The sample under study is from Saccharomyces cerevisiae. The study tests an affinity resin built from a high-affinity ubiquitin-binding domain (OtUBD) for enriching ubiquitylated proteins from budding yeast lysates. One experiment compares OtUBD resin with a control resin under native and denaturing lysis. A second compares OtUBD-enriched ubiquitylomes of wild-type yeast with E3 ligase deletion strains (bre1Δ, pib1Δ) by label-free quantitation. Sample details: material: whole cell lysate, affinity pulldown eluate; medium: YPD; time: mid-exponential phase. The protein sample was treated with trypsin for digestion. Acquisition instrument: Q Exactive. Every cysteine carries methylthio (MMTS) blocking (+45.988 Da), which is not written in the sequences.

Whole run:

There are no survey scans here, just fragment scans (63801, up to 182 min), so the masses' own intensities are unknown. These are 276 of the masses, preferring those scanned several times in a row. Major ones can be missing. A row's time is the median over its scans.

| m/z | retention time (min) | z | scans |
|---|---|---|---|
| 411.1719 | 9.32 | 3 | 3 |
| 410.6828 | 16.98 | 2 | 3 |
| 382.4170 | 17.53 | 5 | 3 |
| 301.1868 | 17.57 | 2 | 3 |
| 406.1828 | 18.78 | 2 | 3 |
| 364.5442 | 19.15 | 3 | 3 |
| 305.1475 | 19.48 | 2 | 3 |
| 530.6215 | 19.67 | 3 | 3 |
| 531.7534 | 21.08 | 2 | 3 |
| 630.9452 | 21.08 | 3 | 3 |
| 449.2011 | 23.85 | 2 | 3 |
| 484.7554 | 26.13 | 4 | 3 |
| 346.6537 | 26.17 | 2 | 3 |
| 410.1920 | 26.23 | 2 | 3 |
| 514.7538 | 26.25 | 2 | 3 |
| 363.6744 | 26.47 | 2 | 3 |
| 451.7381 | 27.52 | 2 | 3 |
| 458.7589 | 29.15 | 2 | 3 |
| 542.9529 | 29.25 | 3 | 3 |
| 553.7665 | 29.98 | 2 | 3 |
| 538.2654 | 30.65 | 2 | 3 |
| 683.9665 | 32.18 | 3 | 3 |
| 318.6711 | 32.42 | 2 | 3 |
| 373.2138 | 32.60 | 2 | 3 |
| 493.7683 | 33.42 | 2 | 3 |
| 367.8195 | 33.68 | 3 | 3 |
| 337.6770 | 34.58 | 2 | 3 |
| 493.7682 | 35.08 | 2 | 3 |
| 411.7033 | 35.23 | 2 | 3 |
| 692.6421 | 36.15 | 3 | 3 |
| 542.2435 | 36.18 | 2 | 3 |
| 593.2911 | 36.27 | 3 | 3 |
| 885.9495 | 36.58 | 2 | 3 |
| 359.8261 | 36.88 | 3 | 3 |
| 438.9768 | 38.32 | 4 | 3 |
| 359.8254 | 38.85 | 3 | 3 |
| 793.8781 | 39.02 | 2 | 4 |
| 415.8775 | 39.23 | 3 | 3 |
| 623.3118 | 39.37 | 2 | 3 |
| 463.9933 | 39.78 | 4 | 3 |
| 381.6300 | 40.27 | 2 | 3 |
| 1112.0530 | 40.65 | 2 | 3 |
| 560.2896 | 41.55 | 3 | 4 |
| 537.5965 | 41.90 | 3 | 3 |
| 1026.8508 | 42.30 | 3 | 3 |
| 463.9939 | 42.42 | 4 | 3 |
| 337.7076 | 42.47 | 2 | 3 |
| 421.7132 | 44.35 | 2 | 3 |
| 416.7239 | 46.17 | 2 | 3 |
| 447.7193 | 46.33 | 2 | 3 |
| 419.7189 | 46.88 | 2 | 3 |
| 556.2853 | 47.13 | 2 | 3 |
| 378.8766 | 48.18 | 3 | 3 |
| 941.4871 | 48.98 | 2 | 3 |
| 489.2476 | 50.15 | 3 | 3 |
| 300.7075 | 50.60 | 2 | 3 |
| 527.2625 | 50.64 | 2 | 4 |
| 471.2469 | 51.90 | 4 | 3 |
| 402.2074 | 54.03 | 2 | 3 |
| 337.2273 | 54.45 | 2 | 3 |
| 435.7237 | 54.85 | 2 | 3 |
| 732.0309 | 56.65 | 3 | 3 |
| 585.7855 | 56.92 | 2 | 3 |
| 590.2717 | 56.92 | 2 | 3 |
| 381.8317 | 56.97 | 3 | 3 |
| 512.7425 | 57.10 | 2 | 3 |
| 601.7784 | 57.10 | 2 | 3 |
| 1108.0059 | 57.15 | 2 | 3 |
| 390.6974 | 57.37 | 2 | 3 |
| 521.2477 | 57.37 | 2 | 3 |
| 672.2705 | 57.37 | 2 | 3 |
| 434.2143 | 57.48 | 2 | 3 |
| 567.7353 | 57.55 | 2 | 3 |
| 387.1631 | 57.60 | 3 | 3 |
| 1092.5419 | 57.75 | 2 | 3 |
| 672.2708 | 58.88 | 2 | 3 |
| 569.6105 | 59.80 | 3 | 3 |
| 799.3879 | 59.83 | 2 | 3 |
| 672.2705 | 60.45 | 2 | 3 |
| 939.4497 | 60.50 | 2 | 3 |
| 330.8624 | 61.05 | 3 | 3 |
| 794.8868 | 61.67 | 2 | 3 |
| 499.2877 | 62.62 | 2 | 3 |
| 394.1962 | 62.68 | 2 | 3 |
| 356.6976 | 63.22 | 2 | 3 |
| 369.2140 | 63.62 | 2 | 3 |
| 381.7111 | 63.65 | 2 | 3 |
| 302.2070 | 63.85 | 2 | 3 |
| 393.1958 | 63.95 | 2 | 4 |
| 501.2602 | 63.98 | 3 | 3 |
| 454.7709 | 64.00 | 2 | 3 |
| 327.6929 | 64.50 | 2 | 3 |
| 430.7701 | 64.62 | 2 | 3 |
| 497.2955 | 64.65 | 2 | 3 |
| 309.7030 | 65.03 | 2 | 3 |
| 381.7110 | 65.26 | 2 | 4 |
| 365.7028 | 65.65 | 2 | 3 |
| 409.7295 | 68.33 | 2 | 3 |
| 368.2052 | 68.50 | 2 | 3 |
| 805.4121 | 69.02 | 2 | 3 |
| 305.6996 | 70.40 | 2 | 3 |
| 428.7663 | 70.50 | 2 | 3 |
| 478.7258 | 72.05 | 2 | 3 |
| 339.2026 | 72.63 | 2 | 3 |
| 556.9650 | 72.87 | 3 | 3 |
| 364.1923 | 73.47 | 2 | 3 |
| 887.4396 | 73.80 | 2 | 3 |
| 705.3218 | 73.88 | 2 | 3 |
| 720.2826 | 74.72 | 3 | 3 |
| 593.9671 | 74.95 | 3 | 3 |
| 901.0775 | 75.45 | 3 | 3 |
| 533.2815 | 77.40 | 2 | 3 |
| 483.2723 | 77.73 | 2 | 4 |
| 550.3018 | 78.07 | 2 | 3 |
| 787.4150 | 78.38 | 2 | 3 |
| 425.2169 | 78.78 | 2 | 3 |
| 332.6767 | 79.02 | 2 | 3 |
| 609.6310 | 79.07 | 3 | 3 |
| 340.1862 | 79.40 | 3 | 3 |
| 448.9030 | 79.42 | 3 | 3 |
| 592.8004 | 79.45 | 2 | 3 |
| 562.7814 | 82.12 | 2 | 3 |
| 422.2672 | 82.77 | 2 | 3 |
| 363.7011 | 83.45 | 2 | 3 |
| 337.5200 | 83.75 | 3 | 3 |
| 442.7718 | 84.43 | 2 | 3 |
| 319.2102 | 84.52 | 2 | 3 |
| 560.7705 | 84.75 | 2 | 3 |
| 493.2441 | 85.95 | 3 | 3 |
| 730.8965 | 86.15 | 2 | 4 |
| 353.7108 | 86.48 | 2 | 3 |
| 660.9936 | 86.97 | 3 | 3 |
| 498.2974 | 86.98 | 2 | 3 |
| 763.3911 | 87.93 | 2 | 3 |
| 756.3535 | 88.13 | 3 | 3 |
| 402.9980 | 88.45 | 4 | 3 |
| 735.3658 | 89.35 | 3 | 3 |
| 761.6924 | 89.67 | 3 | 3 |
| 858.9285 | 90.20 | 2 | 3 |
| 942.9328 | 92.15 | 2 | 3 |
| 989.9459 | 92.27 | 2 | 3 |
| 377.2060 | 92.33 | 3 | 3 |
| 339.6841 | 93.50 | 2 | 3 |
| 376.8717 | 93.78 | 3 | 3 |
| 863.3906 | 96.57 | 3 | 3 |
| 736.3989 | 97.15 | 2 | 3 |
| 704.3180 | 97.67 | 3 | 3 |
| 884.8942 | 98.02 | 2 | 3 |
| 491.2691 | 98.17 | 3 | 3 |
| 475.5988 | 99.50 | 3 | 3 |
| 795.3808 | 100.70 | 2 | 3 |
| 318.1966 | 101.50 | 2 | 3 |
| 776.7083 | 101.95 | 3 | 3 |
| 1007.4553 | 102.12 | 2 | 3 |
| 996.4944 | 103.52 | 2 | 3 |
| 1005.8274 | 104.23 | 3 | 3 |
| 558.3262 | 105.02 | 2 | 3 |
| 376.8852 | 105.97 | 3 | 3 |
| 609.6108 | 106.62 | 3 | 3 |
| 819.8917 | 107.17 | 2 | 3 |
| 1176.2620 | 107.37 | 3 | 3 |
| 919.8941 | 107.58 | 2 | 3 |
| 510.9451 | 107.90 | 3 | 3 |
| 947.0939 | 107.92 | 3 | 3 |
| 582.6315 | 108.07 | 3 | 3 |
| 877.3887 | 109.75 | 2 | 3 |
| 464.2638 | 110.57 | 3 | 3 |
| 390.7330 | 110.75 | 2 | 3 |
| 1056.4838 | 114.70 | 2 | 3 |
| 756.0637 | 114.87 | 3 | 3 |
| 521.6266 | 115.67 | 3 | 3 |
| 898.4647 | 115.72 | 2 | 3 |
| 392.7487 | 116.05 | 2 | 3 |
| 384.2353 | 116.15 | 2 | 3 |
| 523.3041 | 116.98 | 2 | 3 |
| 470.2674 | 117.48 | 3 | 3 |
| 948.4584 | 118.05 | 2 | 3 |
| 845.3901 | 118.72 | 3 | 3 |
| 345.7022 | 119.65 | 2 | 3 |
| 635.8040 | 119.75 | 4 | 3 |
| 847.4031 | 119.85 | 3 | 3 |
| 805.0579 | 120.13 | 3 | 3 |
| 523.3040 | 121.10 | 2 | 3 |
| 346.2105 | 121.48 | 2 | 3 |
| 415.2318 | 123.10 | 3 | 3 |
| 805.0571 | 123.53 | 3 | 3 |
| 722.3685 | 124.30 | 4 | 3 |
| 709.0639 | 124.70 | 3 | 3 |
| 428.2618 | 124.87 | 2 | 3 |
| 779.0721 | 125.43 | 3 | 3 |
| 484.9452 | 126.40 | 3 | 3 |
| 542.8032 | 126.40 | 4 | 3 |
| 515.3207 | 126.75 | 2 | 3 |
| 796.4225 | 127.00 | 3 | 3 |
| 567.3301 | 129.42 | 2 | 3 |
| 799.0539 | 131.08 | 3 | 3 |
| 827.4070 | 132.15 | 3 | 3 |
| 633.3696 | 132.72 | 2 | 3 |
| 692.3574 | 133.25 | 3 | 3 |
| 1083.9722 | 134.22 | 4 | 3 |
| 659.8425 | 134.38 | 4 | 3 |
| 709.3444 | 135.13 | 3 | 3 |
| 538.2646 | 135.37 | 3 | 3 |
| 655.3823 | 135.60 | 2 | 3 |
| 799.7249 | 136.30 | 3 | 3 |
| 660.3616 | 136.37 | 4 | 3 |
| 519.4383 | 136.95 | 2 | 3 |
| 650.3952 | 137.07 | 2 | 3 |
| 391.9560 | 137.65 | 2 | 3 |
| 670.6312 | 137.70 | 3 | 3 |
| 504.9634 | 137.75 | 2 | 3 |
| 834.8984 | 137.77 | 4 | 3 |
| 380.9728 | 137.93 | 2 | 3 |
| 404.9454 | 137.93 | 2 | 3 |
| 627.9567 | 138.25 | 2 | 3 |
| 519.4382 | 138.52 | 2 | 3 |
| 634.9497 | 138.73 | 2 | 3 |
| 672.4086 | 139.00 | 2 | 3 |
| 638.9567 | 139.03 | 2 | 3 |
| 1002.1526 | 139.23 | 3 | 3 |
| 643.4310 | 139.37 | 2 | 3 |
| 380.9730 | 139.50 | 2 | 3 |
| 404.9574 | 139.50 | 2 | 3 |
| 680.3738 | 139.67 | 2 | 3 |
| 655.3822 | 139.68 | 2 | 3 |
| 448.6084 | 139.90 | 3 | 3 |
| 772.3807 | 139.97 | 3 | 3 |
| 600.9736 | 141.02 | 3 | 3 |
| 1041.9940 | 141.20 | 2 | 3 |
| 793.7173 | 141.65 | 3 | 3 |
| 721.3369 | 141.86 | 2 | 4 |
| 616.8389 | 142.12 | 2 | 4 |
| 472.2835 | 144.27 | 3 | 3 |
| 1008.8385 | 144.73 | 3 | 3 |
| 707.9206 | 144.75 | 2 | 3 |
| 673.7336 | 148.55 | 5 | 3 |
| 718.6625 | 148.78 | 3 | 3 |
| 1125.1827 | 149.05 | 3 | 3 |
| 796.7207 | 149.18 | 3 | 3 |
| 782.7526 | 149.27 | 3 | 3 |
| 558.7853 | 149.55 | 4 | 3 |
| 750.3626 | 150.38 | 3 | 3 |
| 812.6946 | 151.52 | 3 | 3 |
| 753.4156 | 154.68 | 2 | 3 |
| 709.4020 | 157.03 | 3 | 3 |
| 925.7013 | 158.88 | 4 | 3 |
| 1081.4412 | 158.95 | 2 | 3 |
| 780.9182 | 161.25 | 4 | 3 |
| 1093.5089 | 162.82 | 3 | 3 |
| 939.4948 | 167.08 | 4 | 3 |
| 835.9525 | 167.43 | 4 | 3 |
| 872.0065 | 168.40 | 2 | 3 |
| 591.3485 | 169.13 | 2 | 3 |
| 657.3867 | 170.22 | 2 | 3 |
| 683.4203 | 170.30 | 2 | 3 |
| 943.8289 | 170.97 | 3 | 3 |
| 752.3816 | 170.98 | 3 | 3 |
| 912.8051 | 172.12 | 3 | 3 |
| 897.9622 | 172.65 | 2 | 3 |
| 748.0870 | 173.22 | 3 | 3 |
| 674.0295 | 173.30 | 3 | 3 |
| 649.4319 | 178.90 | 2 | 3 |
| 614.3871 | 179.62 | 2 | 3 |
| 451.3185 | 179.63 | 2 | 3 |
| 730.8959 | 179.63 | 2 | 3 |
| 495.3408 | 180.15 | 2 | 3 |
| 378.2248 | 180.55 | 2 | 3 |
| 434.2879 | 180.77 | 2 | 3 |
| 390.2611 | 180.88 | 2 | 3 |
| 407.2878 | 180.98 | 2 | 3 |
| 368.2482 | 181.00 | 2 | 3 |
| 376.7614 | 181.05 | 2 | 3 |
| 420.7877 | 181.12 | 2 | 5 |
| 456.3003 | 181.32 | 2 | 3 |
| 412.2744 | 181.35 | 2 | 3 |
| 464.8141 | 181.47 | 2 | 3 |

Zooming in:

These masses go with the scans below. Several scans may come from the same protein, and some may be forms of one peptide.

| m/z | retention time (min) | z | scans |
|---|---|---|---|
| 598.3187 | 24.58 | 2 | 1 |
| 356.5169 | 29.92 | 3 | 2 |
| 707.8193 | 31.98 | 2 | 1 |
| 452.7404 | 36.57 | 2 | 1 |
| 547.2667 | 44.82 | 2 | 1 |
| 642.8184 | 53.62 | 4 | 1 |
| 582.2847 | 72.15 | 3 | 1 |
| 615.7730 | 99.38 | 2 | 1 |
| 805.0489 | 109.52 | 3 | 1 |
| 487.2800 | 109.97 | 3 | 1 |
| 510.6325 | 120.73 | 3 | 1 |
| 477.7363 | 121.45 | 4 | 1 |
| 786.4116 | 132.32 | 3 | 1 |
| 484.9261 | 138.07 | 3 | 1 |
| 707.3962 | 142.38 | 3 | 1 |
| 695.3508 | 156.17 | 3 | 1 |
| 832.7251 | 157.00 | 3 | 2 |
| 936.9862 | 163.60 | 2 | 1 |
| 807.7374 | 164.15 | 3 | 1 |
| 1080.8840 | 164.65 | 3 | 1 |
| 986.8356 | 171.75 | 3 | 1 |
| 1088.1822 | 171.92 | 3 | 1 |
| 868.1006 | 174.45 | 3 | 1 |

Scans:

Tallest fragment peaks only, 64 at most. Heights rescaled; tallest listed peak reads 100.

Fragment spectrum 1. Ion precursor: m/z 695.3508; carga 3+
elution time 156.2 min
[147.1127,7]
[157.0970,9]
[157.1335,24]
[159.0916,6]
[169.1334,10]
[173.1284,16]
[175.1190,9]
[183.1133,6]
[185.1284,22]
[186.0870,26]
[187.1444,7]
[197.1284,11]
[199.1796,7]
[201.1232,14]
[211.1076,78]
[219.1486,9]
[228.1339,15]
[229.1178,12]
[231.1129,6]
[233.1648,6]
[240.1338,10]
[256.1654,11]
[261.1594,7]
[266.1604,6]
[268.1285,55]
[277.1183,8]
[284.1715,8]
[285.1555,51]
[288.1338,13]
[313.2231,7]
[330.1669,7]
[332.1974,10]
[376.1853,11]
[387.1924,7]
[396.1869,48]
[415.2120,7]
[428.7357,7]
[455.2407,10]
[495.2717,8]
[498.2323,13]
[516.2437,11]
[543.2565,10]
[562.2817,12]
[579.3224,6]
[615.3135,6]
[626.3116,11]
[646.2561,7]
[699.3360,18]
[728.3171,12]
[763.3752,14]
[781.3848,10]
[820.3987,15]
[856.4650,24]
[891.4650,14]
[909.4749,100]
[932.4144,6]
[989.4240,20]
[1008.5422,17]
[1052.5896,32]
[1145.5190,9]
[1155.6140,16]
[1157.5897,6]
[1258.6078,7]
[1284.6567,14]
Annotated peaks: nothing assigned
Peptide call: none found

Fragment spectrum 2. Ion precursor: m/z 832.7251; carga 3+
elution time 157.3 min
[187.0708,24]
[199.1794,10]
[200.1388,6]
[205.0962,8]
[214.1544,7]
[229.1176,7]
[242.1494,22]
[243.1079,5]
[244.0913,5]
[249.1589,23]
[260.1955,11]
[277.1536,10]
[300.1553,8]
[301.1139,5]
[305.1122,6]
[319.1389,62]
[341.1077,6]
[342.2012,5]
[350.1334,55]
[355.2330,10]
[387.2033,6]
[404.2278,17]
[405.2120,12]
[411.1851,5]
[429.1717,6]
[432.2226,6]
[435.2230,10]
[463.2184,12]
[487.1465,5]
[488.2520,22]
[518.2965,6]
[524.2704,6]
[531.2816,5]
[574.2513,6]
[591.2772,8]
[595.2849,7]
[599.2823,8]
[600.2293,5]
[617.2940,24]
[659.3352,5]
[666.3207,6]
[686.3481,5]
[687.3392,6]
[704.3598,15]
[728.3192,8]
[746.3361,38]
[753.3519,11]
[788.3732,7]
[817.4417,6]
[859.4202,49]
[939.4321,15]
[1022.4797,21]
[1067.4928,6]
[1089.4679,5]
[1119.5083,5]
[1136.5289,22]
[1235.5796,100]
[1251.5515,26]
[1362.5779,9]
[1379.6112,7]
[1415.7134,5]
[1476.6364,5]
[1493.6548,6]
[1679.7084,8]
Annotated peaks: b7 at 859.4202 | b10^2 at 617.2940 | y16^2 at 939.4321 | b13^2 at 788.3732 | y3 at 432.2226
Peptide call: M[Oxidation]NQNLKNTSWADRIGSDDQER at M+2 - 0.15; M[Oxidation]NQNIKNTSWADRIGSDDQER at M+2 - 0.15
I/L variants: identical fragment masses.
Source protein: Protein DSF2 (DSF2, P38213), if the peptide is right

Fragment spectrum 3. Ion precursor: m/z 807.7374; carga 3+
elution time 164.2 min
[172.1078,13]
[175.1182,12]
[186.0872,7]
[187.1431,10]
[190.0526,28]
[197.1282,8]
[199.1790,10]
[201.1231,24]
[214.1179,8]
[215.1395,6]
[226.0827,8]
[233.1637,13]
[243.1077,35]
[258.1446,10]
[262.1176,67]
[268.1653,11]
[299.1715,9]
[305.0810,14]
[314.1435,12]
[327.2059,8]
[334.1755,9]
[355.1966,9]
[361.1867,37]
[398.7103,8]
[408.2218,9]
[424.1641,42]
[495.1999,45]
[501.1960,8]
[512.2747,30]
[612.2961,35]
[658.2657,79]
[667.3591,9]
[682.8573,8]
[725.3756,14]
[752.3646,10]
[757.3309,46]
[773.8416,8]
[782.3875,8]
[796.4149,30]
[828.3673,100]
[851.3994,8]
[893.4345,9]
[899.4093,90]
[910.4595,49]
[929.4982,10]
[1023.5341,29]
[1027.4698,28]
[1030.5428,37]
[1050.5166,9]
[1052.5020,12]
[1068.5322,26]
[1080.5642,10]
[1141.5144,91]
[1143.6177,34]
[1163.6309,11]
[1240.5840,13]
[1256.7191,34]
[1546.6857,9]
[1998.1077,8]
Annotated peaks: y7 at 828.3673 | y10 at 1141.5144 | y8 at 899.4093 | y5 at 658.2657 | y6 at 757.3309 | y4 at 495.1999 | y3 at 424.1641 | int(NQ) at 243.1077 | y9 at 1027.4698 | b12 at 1068.5322 | int(LS) at 201.1231 | y11 at 1240.5840 | int(NQA) at 314.1435 | int(PGL) at 268.1653 | b9-H2O at 752.3646 | y2-NH3 at 258.1446 | int(AVY) at 334.1755 | int(PGLS) at 355.1966 | b12-H2O at 1050.5166 | b5-H2O at 408.2218 | int(LAN) at 299.1715 | int(VN) at 214.1179 | int(AN) at 186.0872
Peptide call: GTPGLSGAELANLVNQAAVYACQK - 0.90
Source protein: Mitochondrial inner membrane i-AAA protease supercomplex subunit YME1 (YME1, P32795)

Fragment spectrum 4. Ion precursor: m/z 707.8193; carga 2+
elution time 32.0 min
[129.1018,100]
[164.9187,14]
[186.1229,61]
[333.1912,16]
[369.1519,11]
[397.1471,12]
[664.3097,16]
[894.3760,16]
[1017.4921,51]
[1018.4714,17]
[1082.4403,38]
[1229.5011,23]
Annotated peaks: y1-H2O at 129.1018 | b2 at 186.1229 | y10 at 1082.4403 | y11 at 1229.5011 | b3 at 333.1912 | y6 at 664.3097 | y8 at 894.3760
Peptide call: GKFSTDDEEATSK - 0.90
Source protein: LAS seventeen-binding protein 5 (LSB5, P25369)

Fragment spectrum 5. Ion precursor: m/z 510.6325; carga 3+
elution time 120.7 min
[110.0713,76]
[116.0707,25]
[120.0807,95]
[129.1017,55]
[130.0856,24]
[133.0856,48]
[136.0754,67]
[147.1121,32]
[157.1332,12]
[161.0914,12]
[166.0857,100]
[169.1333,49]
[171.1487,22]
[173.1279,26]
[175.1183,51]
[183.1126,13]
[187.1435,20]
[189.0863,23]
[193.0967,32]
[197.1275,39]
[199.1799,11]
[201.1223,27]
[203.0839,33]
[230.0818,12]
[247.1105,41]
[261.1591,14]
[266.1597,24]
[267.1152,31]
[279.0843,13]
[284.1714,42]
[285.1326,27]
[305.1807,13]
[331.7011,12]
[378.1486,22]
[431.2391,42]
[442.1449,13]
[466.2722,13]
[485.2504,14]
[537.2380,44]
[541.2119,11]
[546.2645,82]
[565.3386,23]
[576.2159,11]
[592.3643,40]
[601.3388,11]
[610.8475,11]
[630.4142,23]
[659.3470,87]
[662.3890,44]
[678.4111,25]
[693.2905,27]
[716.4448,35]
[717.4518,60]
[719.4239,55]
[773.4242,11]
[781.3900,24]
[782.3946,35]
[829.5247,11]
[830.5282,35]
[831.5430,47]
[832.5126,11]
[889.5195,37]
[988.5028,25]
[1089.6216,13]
Annotated peaks: imm Y at 136.0754 | y6 at 719.4239 | y1 at 175.1183 | y5 at 662.3890 | y8 at 889.5195 | y4 at 565.3386 | y3 at 466.2722 | y10 at 1089.6216 | y5^2 at 331.7011 | y7 at 832.5126 | y11^2 at 610.8475
Peptide call: IPVMSIGLGPVYKR - 0.99
Source protein: Eukaryotic translation initiation factor 5B (FUN12, P39730)

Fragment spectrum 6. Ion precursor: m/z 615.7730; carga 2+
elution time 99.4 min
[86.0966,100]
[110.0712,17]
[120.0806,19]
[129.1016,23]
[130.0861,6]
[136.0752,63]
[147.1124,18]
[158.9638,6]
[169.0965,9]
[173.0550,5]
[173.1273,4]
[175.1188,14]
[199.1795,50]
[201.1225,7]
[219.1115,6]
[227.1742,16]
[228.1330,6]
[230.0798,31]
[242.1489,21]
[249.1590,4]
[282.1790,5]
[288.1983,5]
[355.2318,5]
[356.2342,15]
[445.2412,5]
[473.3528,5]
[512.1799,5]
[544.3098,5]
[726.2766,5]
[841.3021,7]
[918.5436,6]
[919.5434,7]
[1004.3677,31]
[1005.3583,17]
Annotated peaks: imm L/I at 86.0966 | imm Y at 136.0752 | a2 at 199.1795 | y8 at 1004.3677 | y1-H2O at 129.1016 | y1 at 147.1124 | b2 at 227.1742 | y7 at 841.3021 | int(VT) at 201.1225 | y1-NH3 at 130.0861 | y4 at 512.1799 | y6 at 726.2766 | int(VT-CO) at 173.1273
Peptide call: LLYDDVTCDK - 0.99
Source protein: Mediator of RNA polymerase II transcription subunit 16 (SIN4, P32259)

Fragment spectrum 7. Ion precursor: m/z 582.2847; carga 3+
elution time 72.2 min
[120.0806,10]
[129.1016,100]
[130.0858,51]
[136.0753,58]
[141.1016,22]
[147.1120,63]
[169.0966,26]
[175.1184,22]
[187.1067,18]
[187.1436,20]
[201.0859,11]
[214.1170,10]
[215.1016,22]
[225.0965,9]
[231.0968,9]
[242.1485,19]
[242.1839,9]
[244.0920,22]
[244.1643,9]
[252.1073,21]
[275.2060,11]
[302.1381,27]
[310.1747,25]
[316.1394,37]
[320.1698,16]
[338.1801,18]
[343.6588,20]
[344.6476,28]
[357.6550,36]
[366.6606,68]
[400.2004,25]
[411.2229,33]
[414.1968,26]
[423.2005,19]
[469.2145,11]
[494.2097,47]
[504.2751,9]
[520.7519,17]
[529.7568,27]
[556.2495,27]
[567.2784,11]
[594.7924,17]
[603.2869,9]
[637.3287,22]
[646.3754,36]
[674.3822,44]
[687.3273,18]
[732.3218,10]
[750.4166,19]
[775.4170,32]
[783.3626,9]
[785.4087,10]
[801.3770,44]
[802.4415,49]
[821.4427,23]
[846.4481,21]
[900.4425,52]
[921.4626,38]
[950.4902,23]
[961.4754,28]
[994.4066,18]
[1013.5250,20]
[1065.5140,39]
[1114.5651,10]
Annotated peaks: y1-H2O at 129.1016 | b6^2 at 366.6606 | y1 at 147.1120 | imm Y at 136.0753 | y7 at 900.4425 | y1-NH3 at 130.0858 | b4 at 494.2097 | y6 at 801.3770 | b5^2 at 316.1394 | b6-H2O^2 at 357.6550 | y3 at 411.2229 | b9^2 at 529.7568 | b7-H2O^2 at 414.1968 | y2 at 310.1747 | b2 at 252.1073 | y8 at 1013.5250 | b7^2 at 423.2005 | y5 at 687.3273 | b9-H2O^2 at 520.7519 | y9 at 1114.5651 | b6 at 732.3218 | imm F at 120.0806 | int(VN) at 214.1170 | int(ET) at 231.0968 | y6-H2O at 783.3626 | b10^2 at 603.2869
Peptide call: HNNQHTIVNFETYK - 0.99
Source protein: Y' element ATP-dependent helicase protein 1 copy 6 (YRF1-6, P53819) (or a close relative)

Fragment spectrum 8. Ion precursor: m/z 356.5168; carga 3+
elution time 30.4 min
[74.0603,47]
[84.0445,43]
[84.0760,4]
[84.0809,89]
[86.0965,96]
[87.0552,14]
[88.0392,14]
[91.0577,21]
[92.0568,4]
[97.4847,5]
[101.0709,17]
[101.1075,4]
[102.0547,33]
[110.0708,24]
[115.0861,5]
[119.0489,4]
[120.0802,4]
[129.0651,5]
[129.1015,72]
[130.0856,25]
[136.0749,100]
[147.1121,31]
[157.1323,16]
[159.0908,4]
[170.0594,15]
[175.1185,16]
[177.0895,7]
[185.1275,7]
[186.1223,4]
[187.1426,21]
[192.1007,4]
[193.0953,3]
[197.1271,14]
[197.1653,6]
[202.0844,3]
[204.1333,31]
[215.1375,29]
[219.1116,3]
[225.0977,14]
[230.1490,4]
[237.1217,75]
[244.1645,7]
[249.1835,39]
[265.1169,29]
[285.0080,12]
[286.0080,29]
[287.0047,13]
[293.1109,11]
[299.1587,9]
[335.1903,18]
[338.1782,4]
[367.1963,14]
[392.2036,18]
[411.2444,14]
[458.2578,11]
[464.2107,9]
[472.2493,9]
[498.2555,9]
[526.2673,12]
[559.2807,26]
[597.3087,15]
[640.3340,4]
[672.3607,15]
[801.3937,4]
Annotated peaks: imm Y at 136.0749 | imm L/I at 86.0965 | imm K-NH3 at 84.0809 | y1-H2O at 129.1015 | y1^2 at 74.0603 | imm E-H2O at 84.0445 | imm E at 102.0547 | y1 at 147.1121 | y2 at 204.1333 | y1-NH3 at 130.0856 | imm D at 88.0392 | imm N at 87.0552 | y3 at 367.1963 | b4 at 458.2578 | y4-NH3 at 464.2107 | a1 at 101.1075 | b2 at 230.1490 | y2-H2O at 186.1223
Peptide call: KTLDENYGK - 0.99
Source protein: Farnesyl pyrophosphate synthase (ERG20, P08524)

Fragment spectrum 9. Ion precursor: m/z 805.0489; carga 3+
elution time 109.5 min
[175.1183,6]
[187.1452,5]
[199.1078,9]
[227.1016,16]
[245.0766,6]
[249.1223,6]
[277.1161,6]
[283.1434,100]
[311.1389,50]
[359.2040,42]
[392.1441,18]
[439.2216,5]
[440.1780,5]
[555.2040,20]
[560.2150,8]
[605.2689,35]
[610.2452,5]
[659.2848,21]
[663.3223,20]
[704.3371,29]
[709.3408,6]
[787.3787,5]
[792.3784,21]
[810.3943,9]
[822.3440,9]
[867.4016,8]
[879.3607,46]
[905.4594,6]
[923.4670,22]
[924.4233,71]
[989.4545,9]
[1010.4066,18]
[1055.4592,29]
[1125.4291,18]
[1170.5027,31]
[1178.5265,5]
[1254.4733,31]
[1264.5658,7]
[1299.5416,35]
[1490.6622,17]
Annotated peaks: b13-NH3^2 at 704.3371 | b8 at 923.4670 | b7-H2O at 792.3784 | y13 at 1490.6622 | y8 at 989.4545 | b7 at 810.3943 | y11 at 1264.5658 | b8-H2O at 905.4594 | b6 at 709.3408 | y3 at 439.2216
Peptide call: HGTLNWTLPESSTTNTAYYEK - 0.90
Source protein: pH-response regulator protein palA/RIM20 (RIM20, Q12033)

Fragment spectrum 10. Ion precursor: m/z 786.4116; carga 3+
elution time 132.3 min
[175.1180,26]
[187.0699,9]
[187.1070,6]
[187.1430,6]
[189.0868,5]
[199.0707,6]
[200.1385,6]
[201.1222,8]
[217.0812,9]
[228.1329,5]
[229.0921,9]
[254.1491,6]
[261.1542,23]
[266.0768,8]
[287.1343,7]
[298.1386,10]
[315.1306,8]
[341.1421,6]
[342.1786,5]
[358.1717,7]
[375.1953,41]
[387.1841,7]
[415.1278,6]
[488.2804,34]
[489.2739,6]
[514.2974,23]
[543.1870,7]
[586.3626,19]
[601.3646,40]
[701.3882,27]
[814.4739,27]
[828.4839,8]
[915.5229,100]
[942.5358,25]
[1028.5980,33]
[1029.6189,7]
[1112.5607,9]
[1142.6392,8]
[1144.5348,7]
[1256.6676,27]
Annotated peaks: y3 at 375.1953 | y5 at 601.3646 | y4 at 488.2804 | y8 at 942.5358 | y2 at 261.1542 | b3-H2O at 298.1386 | y10 at 1142.6392 | y7 at 828.4839 | int(QAS) at 287.1343 | y3-NH3 at 358.1717 | b4 at 387.1841 | b10 at 1144.5348 | b2 at 187.1070
Peptide call: VSEAELSHYQASLNNLLINNK - 0.99
Source protein: pH-response regulator protein palA/RIM20 (RIM20, Q12033)

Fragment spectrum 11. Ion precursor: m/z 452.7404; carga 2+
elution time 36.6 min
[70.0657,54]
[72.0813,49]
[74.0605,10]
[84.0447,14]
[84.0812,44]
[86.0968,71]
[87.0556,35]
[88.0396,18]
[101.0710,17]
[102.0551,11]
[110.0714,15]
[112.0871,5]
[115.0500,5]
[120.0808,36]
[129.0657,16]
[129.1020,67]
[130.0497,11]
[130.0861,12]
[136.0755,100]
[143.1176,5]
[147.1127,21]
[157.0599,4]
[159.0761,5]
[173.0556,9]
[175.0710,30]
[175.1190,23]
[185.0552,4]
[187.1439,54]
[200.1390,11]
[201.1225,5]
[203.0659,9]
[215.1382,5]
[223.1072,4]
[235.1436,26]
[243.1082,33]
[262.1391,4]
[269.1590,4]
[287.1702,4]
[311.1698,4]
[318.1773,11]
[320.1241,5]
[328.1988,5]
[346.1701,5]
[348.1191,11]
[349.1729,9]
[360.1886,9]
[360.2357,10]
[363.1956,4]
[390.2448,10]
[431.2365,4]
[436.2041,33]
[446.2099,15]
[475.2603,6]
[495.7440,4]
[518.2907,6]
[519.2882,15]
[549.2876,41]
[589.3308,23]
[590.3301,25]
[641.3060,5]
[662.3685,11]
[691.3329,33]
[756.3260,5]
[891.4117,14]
Annotated peaks: imm L/I at 86.0968 | y1-H2O at 129.1020 | imm K-NH3 at 84.0812 | y5 at 549.2876 | imm N at 87.0556 | b3 at 243.1082 | y4 at 436.2041 | y1 at 147.1127 | imm D at 88.0396 | a2 at 101.0710 | b2 at 129.0657 | y1-NH3 at 130.0861 | y6 at 662.3685 | y3 at 349.1729 | y2 at 262.1391
Peptide call: AGNIISSDK - 0.99
Source protein: Mediator of RNA polymerase II transcription subunit 16 (SIN4, P32259)

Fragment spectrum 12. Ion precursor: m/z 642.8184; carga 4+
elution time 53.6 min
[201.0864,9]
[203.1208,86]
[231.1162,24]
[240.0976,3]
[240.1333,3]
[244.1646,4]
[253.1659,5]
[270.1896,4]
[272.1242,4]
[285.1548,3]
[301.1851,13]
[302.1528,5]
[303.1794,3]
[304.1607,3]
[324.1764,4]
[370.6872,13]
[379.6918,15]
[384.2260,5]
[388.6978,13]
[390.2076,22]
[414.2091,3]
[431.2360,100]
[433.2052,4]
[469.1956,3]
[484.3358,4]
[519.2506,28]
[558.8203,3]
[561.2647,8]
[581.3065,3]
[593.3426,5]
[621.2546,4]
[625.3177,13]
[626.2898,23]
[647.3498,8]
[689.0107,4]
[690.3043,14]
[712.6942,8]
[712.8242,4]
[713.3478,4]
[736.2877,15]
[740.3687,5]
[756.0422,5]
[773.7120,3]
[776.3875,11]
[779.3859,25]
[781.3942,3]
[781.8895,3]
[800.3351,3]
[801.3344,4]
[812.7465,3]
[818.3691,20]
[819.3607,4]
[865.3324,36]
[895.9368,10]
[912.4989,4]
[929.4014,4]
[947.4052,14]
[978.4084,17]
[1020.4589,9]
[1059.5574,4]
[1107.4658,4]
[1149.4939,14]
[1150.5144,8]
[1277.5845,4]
Annotated peaks: nothing assigned
Peptide call: no peptide assigned

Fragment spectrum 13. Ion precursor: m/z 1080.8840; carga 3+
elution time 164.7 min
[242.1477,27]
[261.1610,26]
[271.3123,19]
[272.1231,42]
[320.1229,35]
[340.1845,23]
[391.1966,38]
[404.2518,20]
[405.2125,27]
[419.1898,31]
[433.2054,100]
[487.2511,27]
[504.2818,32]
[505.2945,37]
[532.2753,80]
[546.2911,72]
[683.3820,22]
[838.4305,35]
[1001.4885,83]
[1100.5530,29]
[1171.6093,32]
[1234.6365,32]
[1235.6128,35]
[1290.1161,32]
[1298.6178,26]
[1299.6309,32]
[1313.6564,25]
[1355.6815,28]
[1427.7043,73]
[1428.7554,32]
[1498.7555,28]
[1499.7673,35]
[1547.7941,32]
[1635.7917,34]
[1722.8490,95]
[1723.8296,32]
Annotated peaks: int(GDFL) at 433.2054 | y17 at 1722.8490 | y9 at 1001.4885 | b5 at 532.2753 | y14 at 1427.7043 | b3 at 272.1231 | a4 at 391.1966 | y5 at 505.2945 | b11 at 1235.6128 | y8 at 838.4305 | y15+i at 1499.7673 | int(GDF) at 320.1229 | y16 at 1635.7917 | y11 at 1171.6093 | y25-NH3^2 at 1290.1161 | a5 at 504.2818 | b30^2 at 1547.7941 | y24^2 at 1234.6365 | b4 at 419.1898 | y10 at 1100.5530 | y15 at 1498.7555 | int(LQY) at 405.2125 | int(LQ) at 242.1477 | y25^2 at 1298.6178 | int(FL) at 261.1610 | y13 at 1313.6564 | y4 at 404.2518
Peptide call: VGDFLLQYANNAVISHANAAAVYFADTSGLK - 0.99
Source protein: Mediator of RNA polymerase II transcription subunit 16 (SIN4, P32259)

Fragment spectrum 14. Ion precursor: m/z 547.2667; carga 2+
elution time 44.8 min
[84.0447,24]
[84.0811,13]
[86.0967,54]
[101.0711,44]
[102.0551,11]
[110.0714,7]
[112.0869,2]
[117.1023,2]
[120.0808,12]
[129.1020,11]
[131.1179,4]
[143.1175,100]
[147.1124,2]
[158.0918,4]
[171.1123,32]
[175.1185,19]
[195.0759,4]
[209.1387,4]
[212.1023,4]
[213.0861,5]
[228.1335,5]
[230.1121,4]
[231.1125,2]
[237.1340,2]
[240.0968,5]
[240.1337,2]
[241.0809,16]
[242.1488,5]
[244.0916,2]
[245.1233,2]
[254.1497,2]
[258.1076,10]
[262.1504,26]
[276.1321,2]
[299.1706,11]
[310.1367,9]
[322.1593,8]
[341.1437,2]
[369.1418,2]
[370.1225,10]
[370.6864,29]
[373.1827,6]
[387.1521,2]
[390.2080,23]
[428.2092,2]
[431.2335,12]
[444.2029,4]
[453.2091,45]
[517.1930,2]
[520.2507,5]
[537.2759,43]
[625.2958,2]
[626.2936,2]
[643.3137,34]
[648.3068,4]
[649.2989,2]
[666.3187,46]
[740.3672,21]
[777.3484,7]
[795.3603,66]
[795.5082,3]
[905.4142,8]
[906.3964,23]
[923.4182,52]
Annotated peaks: a2 at 143.1175 | y6 at 795.3603 | y7 at 923.4182 | y5 at 666.3187 | y7-H2O^2 at 453.2091 | imm Q at 101.0711 | y4 at 537.2759 | b2 at 171.1123 | y2 at 262.1504 | imm E-H2O at 84.0447 | y3 at 390.2080 | y7-NH3 at 906.3964 | y1 at 175.1185 | imm F at 120.0808 | b3 at 299.1706 | imm E at 102.0551 | int(QE) at 258.1076 | y7-H2O at 905.4142 | y6-H2O at 777.3484 | y3-NH3 at 373.1827 | y4-NH3 at 520.2507 | int(VQ) at 228.1335 | int(QE-H2O) at 240.0968 | y5-H2O at 648.3068 | int(QE-CO) at 230.1121 | y1-NH3 at 158.0918 | int(QEE-H2O) at 369.1418 | int(QEE) at 387.1521 | y2-NH3 at 245.1233 | int(FQ) at 276.1321 | imm R-NH3 at 112.0869 | b4 at 428.2092
Peptide call: AVQEEFQSR - 0.99
Source protein: Eukaryotic translation initiation factor 5B (FUN12, P39730)

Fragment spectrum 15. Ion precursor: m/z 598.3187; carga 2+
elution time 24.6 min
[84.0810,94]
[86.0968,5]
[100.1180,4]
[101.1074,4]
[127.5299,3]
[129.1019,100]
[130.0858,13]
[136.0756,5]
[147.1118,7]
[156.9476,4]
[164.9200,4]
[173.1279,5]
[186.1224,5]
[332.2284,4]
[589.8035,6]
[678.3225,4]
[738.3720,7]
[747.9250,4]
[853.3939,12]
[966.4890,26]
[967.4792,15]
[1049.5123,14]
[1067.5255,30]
Annotated peaks: y1-H2O at 129.1019 | imm K-NH3 at 84.0810 | y9 at 1067.5255 | y8 at 966.4890 | b9 at 1049.5123 | y1-NH3 at 130.0858 | y7 at 853.3939 | y6 at 738.3720 | y1 at 147.1118 | prec-NH3^2 at 589.8035 | imm Y at 136.0756 | imm L/I at 86.0968 | y3 at 332.2284 | a1 at 101.1074
Peptide call: KTLDENYGKK - 0.99
Source protein: Farnesyl pyrophosphate synthase (ERG20, P08524)

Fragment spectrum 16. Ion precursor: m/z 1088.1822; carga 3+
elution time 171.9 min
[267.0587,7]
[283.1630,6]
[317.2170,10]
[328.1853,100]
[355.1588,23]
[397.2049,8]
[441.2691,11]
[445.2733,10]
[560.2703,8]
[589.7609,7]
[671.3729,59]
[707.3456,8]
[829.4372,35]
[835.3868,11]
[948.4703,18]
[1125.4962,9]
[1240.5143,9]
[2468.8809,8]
Annotated peaks: b3 at 328.1853 | y6 at 671.3729 | y8 at 829.4372 | int(PEQ) at 355.1588 | b4 at 441.2691 | y3 at 317.2170 | y4 at 445.2733 | y10 at 1125.4962 | y11 at 1240.5143 | int(PLGE) at 397.2049 | int(PLGEY) at 560.2703
Peptide call: DVLIPLGEYFQIQDDYLDCFGTPEQIGK - 0.90
Source protein: Farnesyl pyrophosphate synthase (ERG20, P08524)

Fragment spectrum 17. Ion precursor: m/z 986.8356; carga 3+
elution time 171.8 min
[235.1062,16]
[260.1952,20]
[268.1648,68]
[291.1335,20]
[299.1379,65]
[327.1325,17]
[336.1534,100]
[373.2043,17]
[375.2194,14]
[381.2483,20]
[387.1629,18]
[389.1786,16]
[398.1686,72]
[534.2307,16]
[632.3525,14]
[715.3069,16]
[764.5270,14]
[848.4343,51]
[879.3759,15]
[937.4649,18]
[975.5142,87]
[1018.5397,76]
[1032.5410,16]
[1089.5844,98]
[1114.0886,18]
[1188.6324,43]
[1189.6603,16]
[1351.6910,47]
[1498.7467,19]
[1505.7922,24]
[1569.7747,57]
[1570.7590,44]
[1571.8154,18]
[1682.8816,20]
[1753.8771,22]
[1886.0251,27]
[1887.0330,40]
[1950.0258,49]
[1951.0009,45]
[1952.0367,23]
Annotated peaks: b3 at 336.1534 | y10 at 1089.5844 | y18^2 at 975.5142 | y9 at 1018.5397 | int(AYY) at 398.1686 | int(PVA) at 268.1648 | int(YY-CO) at 299.1379 | y14 at 1569.7747 | y7 at 848.4343 | y18 at 1950.0258 | y12 at 1351.6910 | y11 at 1188.6324 | y18-CH4SO+i at 1887.0330 | y18-CH4SO at 1886.0251 | y16 at 1753.8771 | y15 at 1682.8816 | int(LPVA) at 381.2483 | y2 at 260.1952 | y13 at 1498.7467 | int(YY) at 327.1325 | b6-H2O at 715.3069 | int(AY) at 235.1062 | y3 at 375.2194 | y5 at 632.3525
Peptide call: TAYYSFYLPVALAM[Oxidation]YVAGITDEKDLK - 0.99
Source protein: Farnesyl pyrophosphate synthase (ERG20, P08524)

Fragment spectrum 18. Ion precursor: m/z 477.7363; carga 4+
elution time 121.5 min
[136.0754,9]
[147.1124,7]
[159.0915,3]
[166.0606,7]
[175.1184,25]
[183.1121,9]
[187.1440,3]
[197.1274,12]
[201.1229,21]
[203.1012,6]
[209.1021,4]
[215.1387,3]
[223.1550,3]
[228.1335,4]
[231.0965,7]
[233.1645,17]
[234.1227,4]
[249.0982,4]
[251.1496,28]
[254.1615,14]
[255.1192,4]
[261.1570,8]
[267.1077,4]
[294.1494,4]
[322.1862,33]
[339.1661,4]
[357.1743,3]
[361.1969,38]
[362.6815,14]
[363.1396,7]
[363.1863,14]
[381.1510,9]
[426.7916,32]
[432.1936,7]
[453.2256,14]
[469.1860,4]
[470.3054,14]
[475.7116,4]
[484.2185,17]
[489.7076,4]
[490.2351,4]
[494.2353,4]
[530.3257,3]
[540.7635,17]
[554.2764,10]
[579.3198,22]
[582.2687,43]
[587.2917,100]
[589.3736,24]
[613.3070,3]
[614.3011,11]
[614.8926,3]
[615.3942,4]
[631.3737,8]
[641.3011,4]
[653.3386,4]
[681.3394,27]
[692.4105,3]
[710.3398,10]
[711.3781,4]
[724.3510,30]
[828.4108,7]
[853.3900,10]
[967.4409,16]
Annotated peaks: y4 at 587.2917 | b5 at 582.2687 | y2 at 361.1969 | b3 at 322.1862 | y5 at 724.3510 | b2 at 251.1496 | b6 at 681.3394 | y1 at 175.1184 | y8^2 at 540.7635 | y7^2 at 484.2185 | int(FL-CO) at 233.1645 | y7 at 967.4409 | b4 at 453.2256 | y5^2 at 362.6815 | y9^2 at 614.3011 | y6 at 853.3900 | a5 at 554.2764 | int(NEH) at 381.1510 | int(FL) at 261.1570 | b7 at 828.4108 | int(NEH-H2O) at 363.1396 | int(LNE-H2O) at 339.1661 | int(HAME) at 469.1860 | int(LNEH) at 494.2353 | int(EH-H2O) at 249.0982 | int(HA) at 209.1021 | y4^2 at 294.1494 | a6 at 653.3386 | y7-NH3^2 at 475.7116 | int(EH) at 267.1077 | int(LN) at 228.1335 | y3 at 490.2351 | a2 at 223.1550 | int(LNE) at 357.1743 | imm W at 159.0915
Peptide call: LHAMEVFLNEHPEWR - 0.99
Source protein: Alpha,alpha-trehalose-phosphate synthase [UDP-forming] 56 kDa subunit (TPS1, Q00764)

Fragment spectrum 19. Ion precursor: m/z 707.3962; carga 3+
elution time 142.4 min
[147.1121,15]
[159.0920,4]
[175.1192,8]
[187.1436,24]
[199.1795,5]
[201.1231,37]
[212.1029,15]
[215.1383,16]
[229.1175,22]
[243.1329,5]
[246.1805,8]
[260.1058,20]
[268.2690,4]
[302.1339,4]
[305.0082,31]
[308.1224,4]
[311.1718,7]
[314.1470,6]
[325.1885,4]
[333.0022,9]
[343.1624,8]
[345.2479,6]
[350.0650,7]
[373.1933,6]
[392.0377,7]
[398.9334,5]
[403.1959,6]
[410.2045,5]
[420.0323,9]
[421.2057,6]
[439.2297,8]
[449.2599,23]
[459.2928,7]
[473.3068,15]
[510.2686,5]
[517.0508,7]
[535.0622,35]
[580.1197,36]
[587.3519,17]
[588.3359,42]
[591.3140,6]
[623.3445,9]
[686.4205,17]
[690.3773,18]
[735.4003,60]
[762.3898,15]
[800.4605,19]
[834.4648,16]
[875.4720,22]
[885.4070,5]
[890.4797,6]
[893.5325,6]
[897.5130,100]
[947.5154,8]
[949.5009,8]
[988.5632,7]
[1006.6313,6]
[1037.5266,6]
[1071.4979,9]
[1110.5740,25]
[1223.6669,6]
Annotated peaks: y8 at 897.5130 | b10 at 1110.5740 | y8^2 at 449.2599 | y7 at 800.4605 | b6 at 690.3773 | y6 at 686.4205 | y5 at 587.3519 | y1 at 147.1121 | b9 at 947.5154 | int(PNVQ) at 439.2297 | y4 at 459.2928 | int(PNV) at 311.1718 | b5 at 591.3140 | b11 at 1223.6669 | int(LSGY) at 421.2057 | int(PNVQA) at 510.2686 | int(LPN) at 325.1885 | int(SGY) at 308.1224
Peptide call: IKYDAVLSGYLPNVQALQK - 0.99
Source protein: Putative pyridoxal kinase BUD17 (BUD17, P53727)

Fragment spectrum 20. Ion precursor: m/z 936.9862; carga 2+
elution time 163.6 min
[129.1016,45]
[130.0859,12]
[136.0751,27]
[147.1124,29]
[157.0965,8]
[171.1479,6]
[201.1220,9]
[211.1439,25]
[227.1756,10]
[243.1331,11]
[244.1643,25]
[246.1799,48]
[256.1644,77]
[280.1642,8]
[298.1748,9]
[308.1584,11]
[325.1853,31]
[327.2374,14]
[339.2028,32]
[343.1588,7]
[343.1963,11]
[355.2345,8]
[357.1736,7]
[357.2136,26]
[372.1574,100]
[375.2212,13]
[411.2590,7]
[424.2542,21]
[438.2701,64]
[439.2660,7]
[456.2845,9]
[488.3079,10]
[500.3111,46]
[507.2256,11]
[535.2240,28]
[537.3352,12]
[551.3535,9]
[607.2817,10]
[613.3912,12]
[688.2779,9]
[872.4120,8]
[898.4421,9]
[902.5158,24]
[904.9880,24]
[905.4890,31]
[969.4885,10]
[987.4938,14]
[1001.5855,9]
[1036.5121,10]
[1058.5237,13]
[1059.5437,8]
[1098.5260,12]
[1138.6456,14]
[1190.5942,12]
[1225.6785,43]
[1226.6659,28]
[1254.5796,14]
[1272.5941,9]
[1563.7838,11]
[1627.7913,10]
Annotated peaks: b3 at 372.1574 | y2 at 246.1799 | y1-H2O at 129.1016 | y11 at 1225.6785 | prec-CH4SO^2+i at 905.4890 | y1 at 147.1124 | b4 at 535.2240 | imm Y at 136.0751 | y3-H2O at 357.2136 | y8 at 902.5158 | prec-CH4SO^2 at 904.9880 | y10 at 1138.6456 | b11-H2O at 1254.5796 | y3 at 375.2212 | y1-NH3 at 130.0859 | a4 at 507.2256 | b3-CH4SO at 308.1584 | b14 at 1627.7913 | b9-CH4SO at 1036.5121 | y4 at 488.3079 | y9 at 1001.5855 | b11 at 1272.5941
Peptide call: [Gln->pyro-Glu]-QLM[Oxidation]YLSHVEATILEVK - 0.90
Source protein: Eukaryotic translation initiation factor 5B (FUN12, P39730)

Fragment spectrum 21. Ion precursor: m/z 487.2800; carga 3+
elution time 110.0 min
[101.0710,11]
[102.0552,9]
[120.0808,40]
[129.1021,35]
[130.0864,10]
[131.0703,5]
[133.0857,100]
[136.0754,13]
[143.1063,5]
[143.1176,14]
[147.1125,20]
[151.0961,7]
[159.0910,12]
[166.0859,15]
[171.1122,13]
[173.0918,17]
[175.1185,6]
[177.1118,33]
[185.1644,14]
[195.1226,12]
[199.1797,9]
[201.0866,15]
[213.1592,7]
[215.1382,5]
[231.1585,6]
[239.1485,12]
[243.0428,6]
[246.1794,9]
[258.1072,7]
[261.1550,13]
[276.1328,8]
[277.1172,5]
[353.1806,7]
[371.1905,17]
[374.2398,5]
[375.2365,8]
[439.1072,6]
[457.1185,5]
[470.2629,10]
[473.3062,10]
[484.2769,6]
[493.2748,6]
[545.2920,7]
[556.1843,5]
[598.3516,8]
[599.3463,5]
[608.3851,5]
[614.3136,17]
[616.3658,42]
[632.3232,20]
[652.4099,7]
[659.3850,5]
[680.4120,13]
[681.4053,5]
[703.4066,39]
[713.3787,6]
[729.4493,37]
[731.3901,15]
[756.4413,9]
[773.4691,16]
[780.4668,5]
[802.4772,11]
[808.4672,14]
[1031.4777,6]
Annotated peaks: y5 at 616.3658 | y6 at 729.4493 | y1-H2O at 129.1021 | y1 at 147.1125 | b6 at 632.3232 | int(IEQ) at 371.1905 | b6-H2O at 614.3136 | b7 at 731.3901 | imm Q at 101.0710 | int(VIEQ) at 470.2629 | y1-NH3 at 130.0864 | y2 at 246.1794 | imm E at 102.0552 | y5-H2O at 598.3516 | b5 at 545.2920 | int(IEQ-H2O) at 353.1806 | b7-H2O at 713.3787 | int(IEQI) at 484.2769
Peptide call: KLSSESVIEQIVK - 0.90
Source protein: Small ribosomal subunit protein uS15 (RPS13, P05756)

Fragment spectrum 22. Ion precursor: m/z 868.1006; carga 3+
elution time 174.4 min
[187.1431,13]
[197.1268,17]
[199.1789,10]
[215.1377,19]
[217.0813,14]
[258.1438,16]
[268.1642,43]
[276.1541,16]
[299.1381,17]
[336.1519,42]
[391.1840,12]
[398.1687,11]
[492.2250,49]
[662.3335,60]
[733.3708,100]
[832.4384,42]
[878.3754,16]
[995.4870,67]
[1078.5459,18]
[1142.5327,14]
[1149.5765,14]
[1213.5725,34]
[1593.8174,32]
Against scan 17, this peptide measures about 356.20 Da lighter. The peaks in common include scan 17's b3. Moved by the same mass: that scan's y5 to 276.1541 (y2 here), y7 to 492.2250 (y4 here), y9 to 662.3335 (y6 here), y10 to 733.3708 (y7 here), y11 to 832.4384 (y8 here).
Annotated peaks: y7 at 733.3708 | y9 at 995.4870 | y6 at 662.3335 | y4 at 492.2250 | int(PVA) at 268.1642 | y8 at 832.4384 | b3 at 336.1519 | y11 at 1213.5725 | y15 at 1593.8174 | int(IT) at 215.1377 | int(PV) at 197.1268 | y2-H2O at 258.1438 | y2 at 276.1541 | b7-H2O at 878.3754 | y10 at 1142.5327 | y11-CH4SO at 1149.5765 | int(TD) at 217.0813 | int(IT-CO) at 187.1431 | y3 at 391.1840 | int(AYY) at 398.1687
Peptide call: TAYYSFYLPVALAM[Oxidation]YVAGITDEK - 0.99
Source protein: Farnesyl pyrophosphate synthase (ERG20, P08524)

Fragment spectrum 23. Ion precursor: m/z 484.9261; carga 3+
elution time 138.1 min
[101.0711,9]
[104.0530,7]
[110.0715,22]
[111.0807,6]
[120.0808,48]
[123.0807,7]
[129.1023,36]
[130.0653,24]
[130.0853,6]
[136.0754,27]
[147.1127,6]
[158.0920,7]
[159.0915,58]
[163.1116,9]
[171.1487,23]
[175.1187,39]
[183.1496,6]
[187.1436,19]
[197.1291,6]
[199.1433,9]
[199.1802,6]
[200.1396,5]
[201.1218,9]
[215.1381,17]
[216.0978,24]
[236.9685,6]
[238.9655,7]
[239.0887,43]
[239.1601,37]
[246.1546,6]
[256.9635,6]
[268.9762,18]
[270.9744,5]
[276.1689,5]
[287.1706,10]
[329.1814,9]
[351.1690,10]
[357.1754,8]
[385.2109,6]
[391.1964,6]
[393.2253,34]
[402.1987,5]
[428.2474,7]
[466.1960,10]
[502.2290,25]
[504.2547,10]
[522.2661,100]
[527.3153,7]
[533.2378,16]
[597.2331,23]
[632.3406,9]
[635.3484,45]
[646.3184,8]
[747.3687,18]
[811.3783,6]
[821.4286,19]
Annotated peaks: y4 at 522.2661 | imm W at 159.0915 | imm F at 120.0808 | y5 at 635.3484 | y1 at 175.1187 | y3 at 393.2253 | y6 at 821.4286 | y4-H2O at 504.2547 | imm Q at 101.0711 | b5 at 632.3406 | int(DLQ) at 357.1754 | y1-NH3 at 158.0920 | y2 at 246.1546 | b3 at 391.1964 | b2 at 276.1689
Peptide call: FKDLQWLEFAR - 0.99
Source protein: Mediator of RNA polymerase II transcription subunit 16 (SIN4, P32259)

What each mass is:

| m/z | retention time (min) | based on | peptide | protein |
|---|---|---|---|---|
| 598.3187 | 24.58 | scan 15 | KTLDENYGKK | ERG20 |
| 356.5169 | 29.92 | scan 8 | KTLDENYGK | ERG20 |
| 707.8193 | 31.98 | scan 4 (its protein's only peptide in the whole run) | GKFSTDDEEATSK | LSB5 (rests on one peptide) |
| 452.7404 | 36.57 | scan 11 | AGNIISSDK | SIN4 |
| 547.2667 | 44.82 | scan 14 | AVQEEFQSR | FUN12 |
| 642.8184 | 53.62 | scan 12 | unlabelled | - |
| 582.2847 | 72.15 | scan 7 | HNNQHTIVNFETYK | YRF1-6 (or a close relative) |
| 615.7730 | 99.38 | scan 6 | LLYDDVTCDK | SIN4 |
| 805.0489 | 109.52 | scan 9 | HGTLNWTLPESSTTNTAYYEK | RIM20 |
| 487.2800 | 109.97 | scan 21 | KLSSESVIEQIVK | RPS13 |
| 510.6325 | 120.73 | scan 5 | IPVMSIGLGPVYKR | FUN12 |
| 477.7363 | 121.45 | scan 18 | LHAMEVFLNEHPEWR | TPS1 |
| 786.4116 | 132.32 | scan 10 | VSEAELSHYQASLNNLLINNK | RIM20 |
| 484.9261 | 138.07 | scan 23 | FKDLQWLEFAR | SIN4 |
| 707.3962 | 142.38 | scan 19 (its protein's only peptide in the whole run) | IKYDAVLSGYLPNVQALQK | BUD17 (rests on one peptide) |
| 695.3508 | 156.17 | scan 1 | unlabelled | - |
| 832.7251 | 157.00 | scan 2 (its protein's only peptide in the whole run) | M[Oxidation]NQNLKNTSWADRIGSDDQER at M+2 (only a guess) | DSF2, if the peptide is right (rests on one peptide) |
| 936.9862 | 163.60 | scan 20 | [Gln->pyro-Glu]-QLM[Oxidation]YLSHVEATILEVK | FUN12 |
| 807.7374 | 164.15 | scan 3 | GTPGLSGAELANLVNQAAVYACQK | YME1 |
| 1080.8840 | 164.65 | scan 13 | VGDFLLQYANNAVISHANAAAVYFADTSGLK | SIN4 |
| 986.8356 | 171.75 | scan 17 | TAYYSFYLPVALAM[Oxidation]YVAGITDEKDLK | ERG20 |
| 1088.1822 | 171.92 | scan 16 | DVLIPLGEYFQIQDDYLDCFGTPEQIGK | ERG20 |
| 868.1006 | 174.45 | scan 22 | TAYYSFYLPVALAM[Oxidation]YVAGITDEK | ERG20 |

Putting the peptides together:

- Scans 5, 14 and 20: 3 peptides of Eukaryotic translation initiation factor 5B (FUN12, P39730). These scans cover residues 556-564, 623-638 and 777-790 of its 1002 residues.
- Scans 6, 11, 13 and 23: 4 peptides of Mediator of RNA polymerase II transcription subunit 16 (SIN4, P32259). These scans cover residues 275-285, 831-861, 903-912 and 935-943 of its 974 residues.
- Scans 8, 15, 16, 17 and 22: 5 peptides of Farnesyl pyrophosphate synthase (ERG20, P08524). These scans cover residues 198-223, 227-254 and 281-290 of its 352 residues.
- Scans 9 and 10: 2 peptides of pH-response regulator protein palA/RIM20 (RIM20, Q12033). These scans cover residues 387-407 and 434-454 of its 661 residues.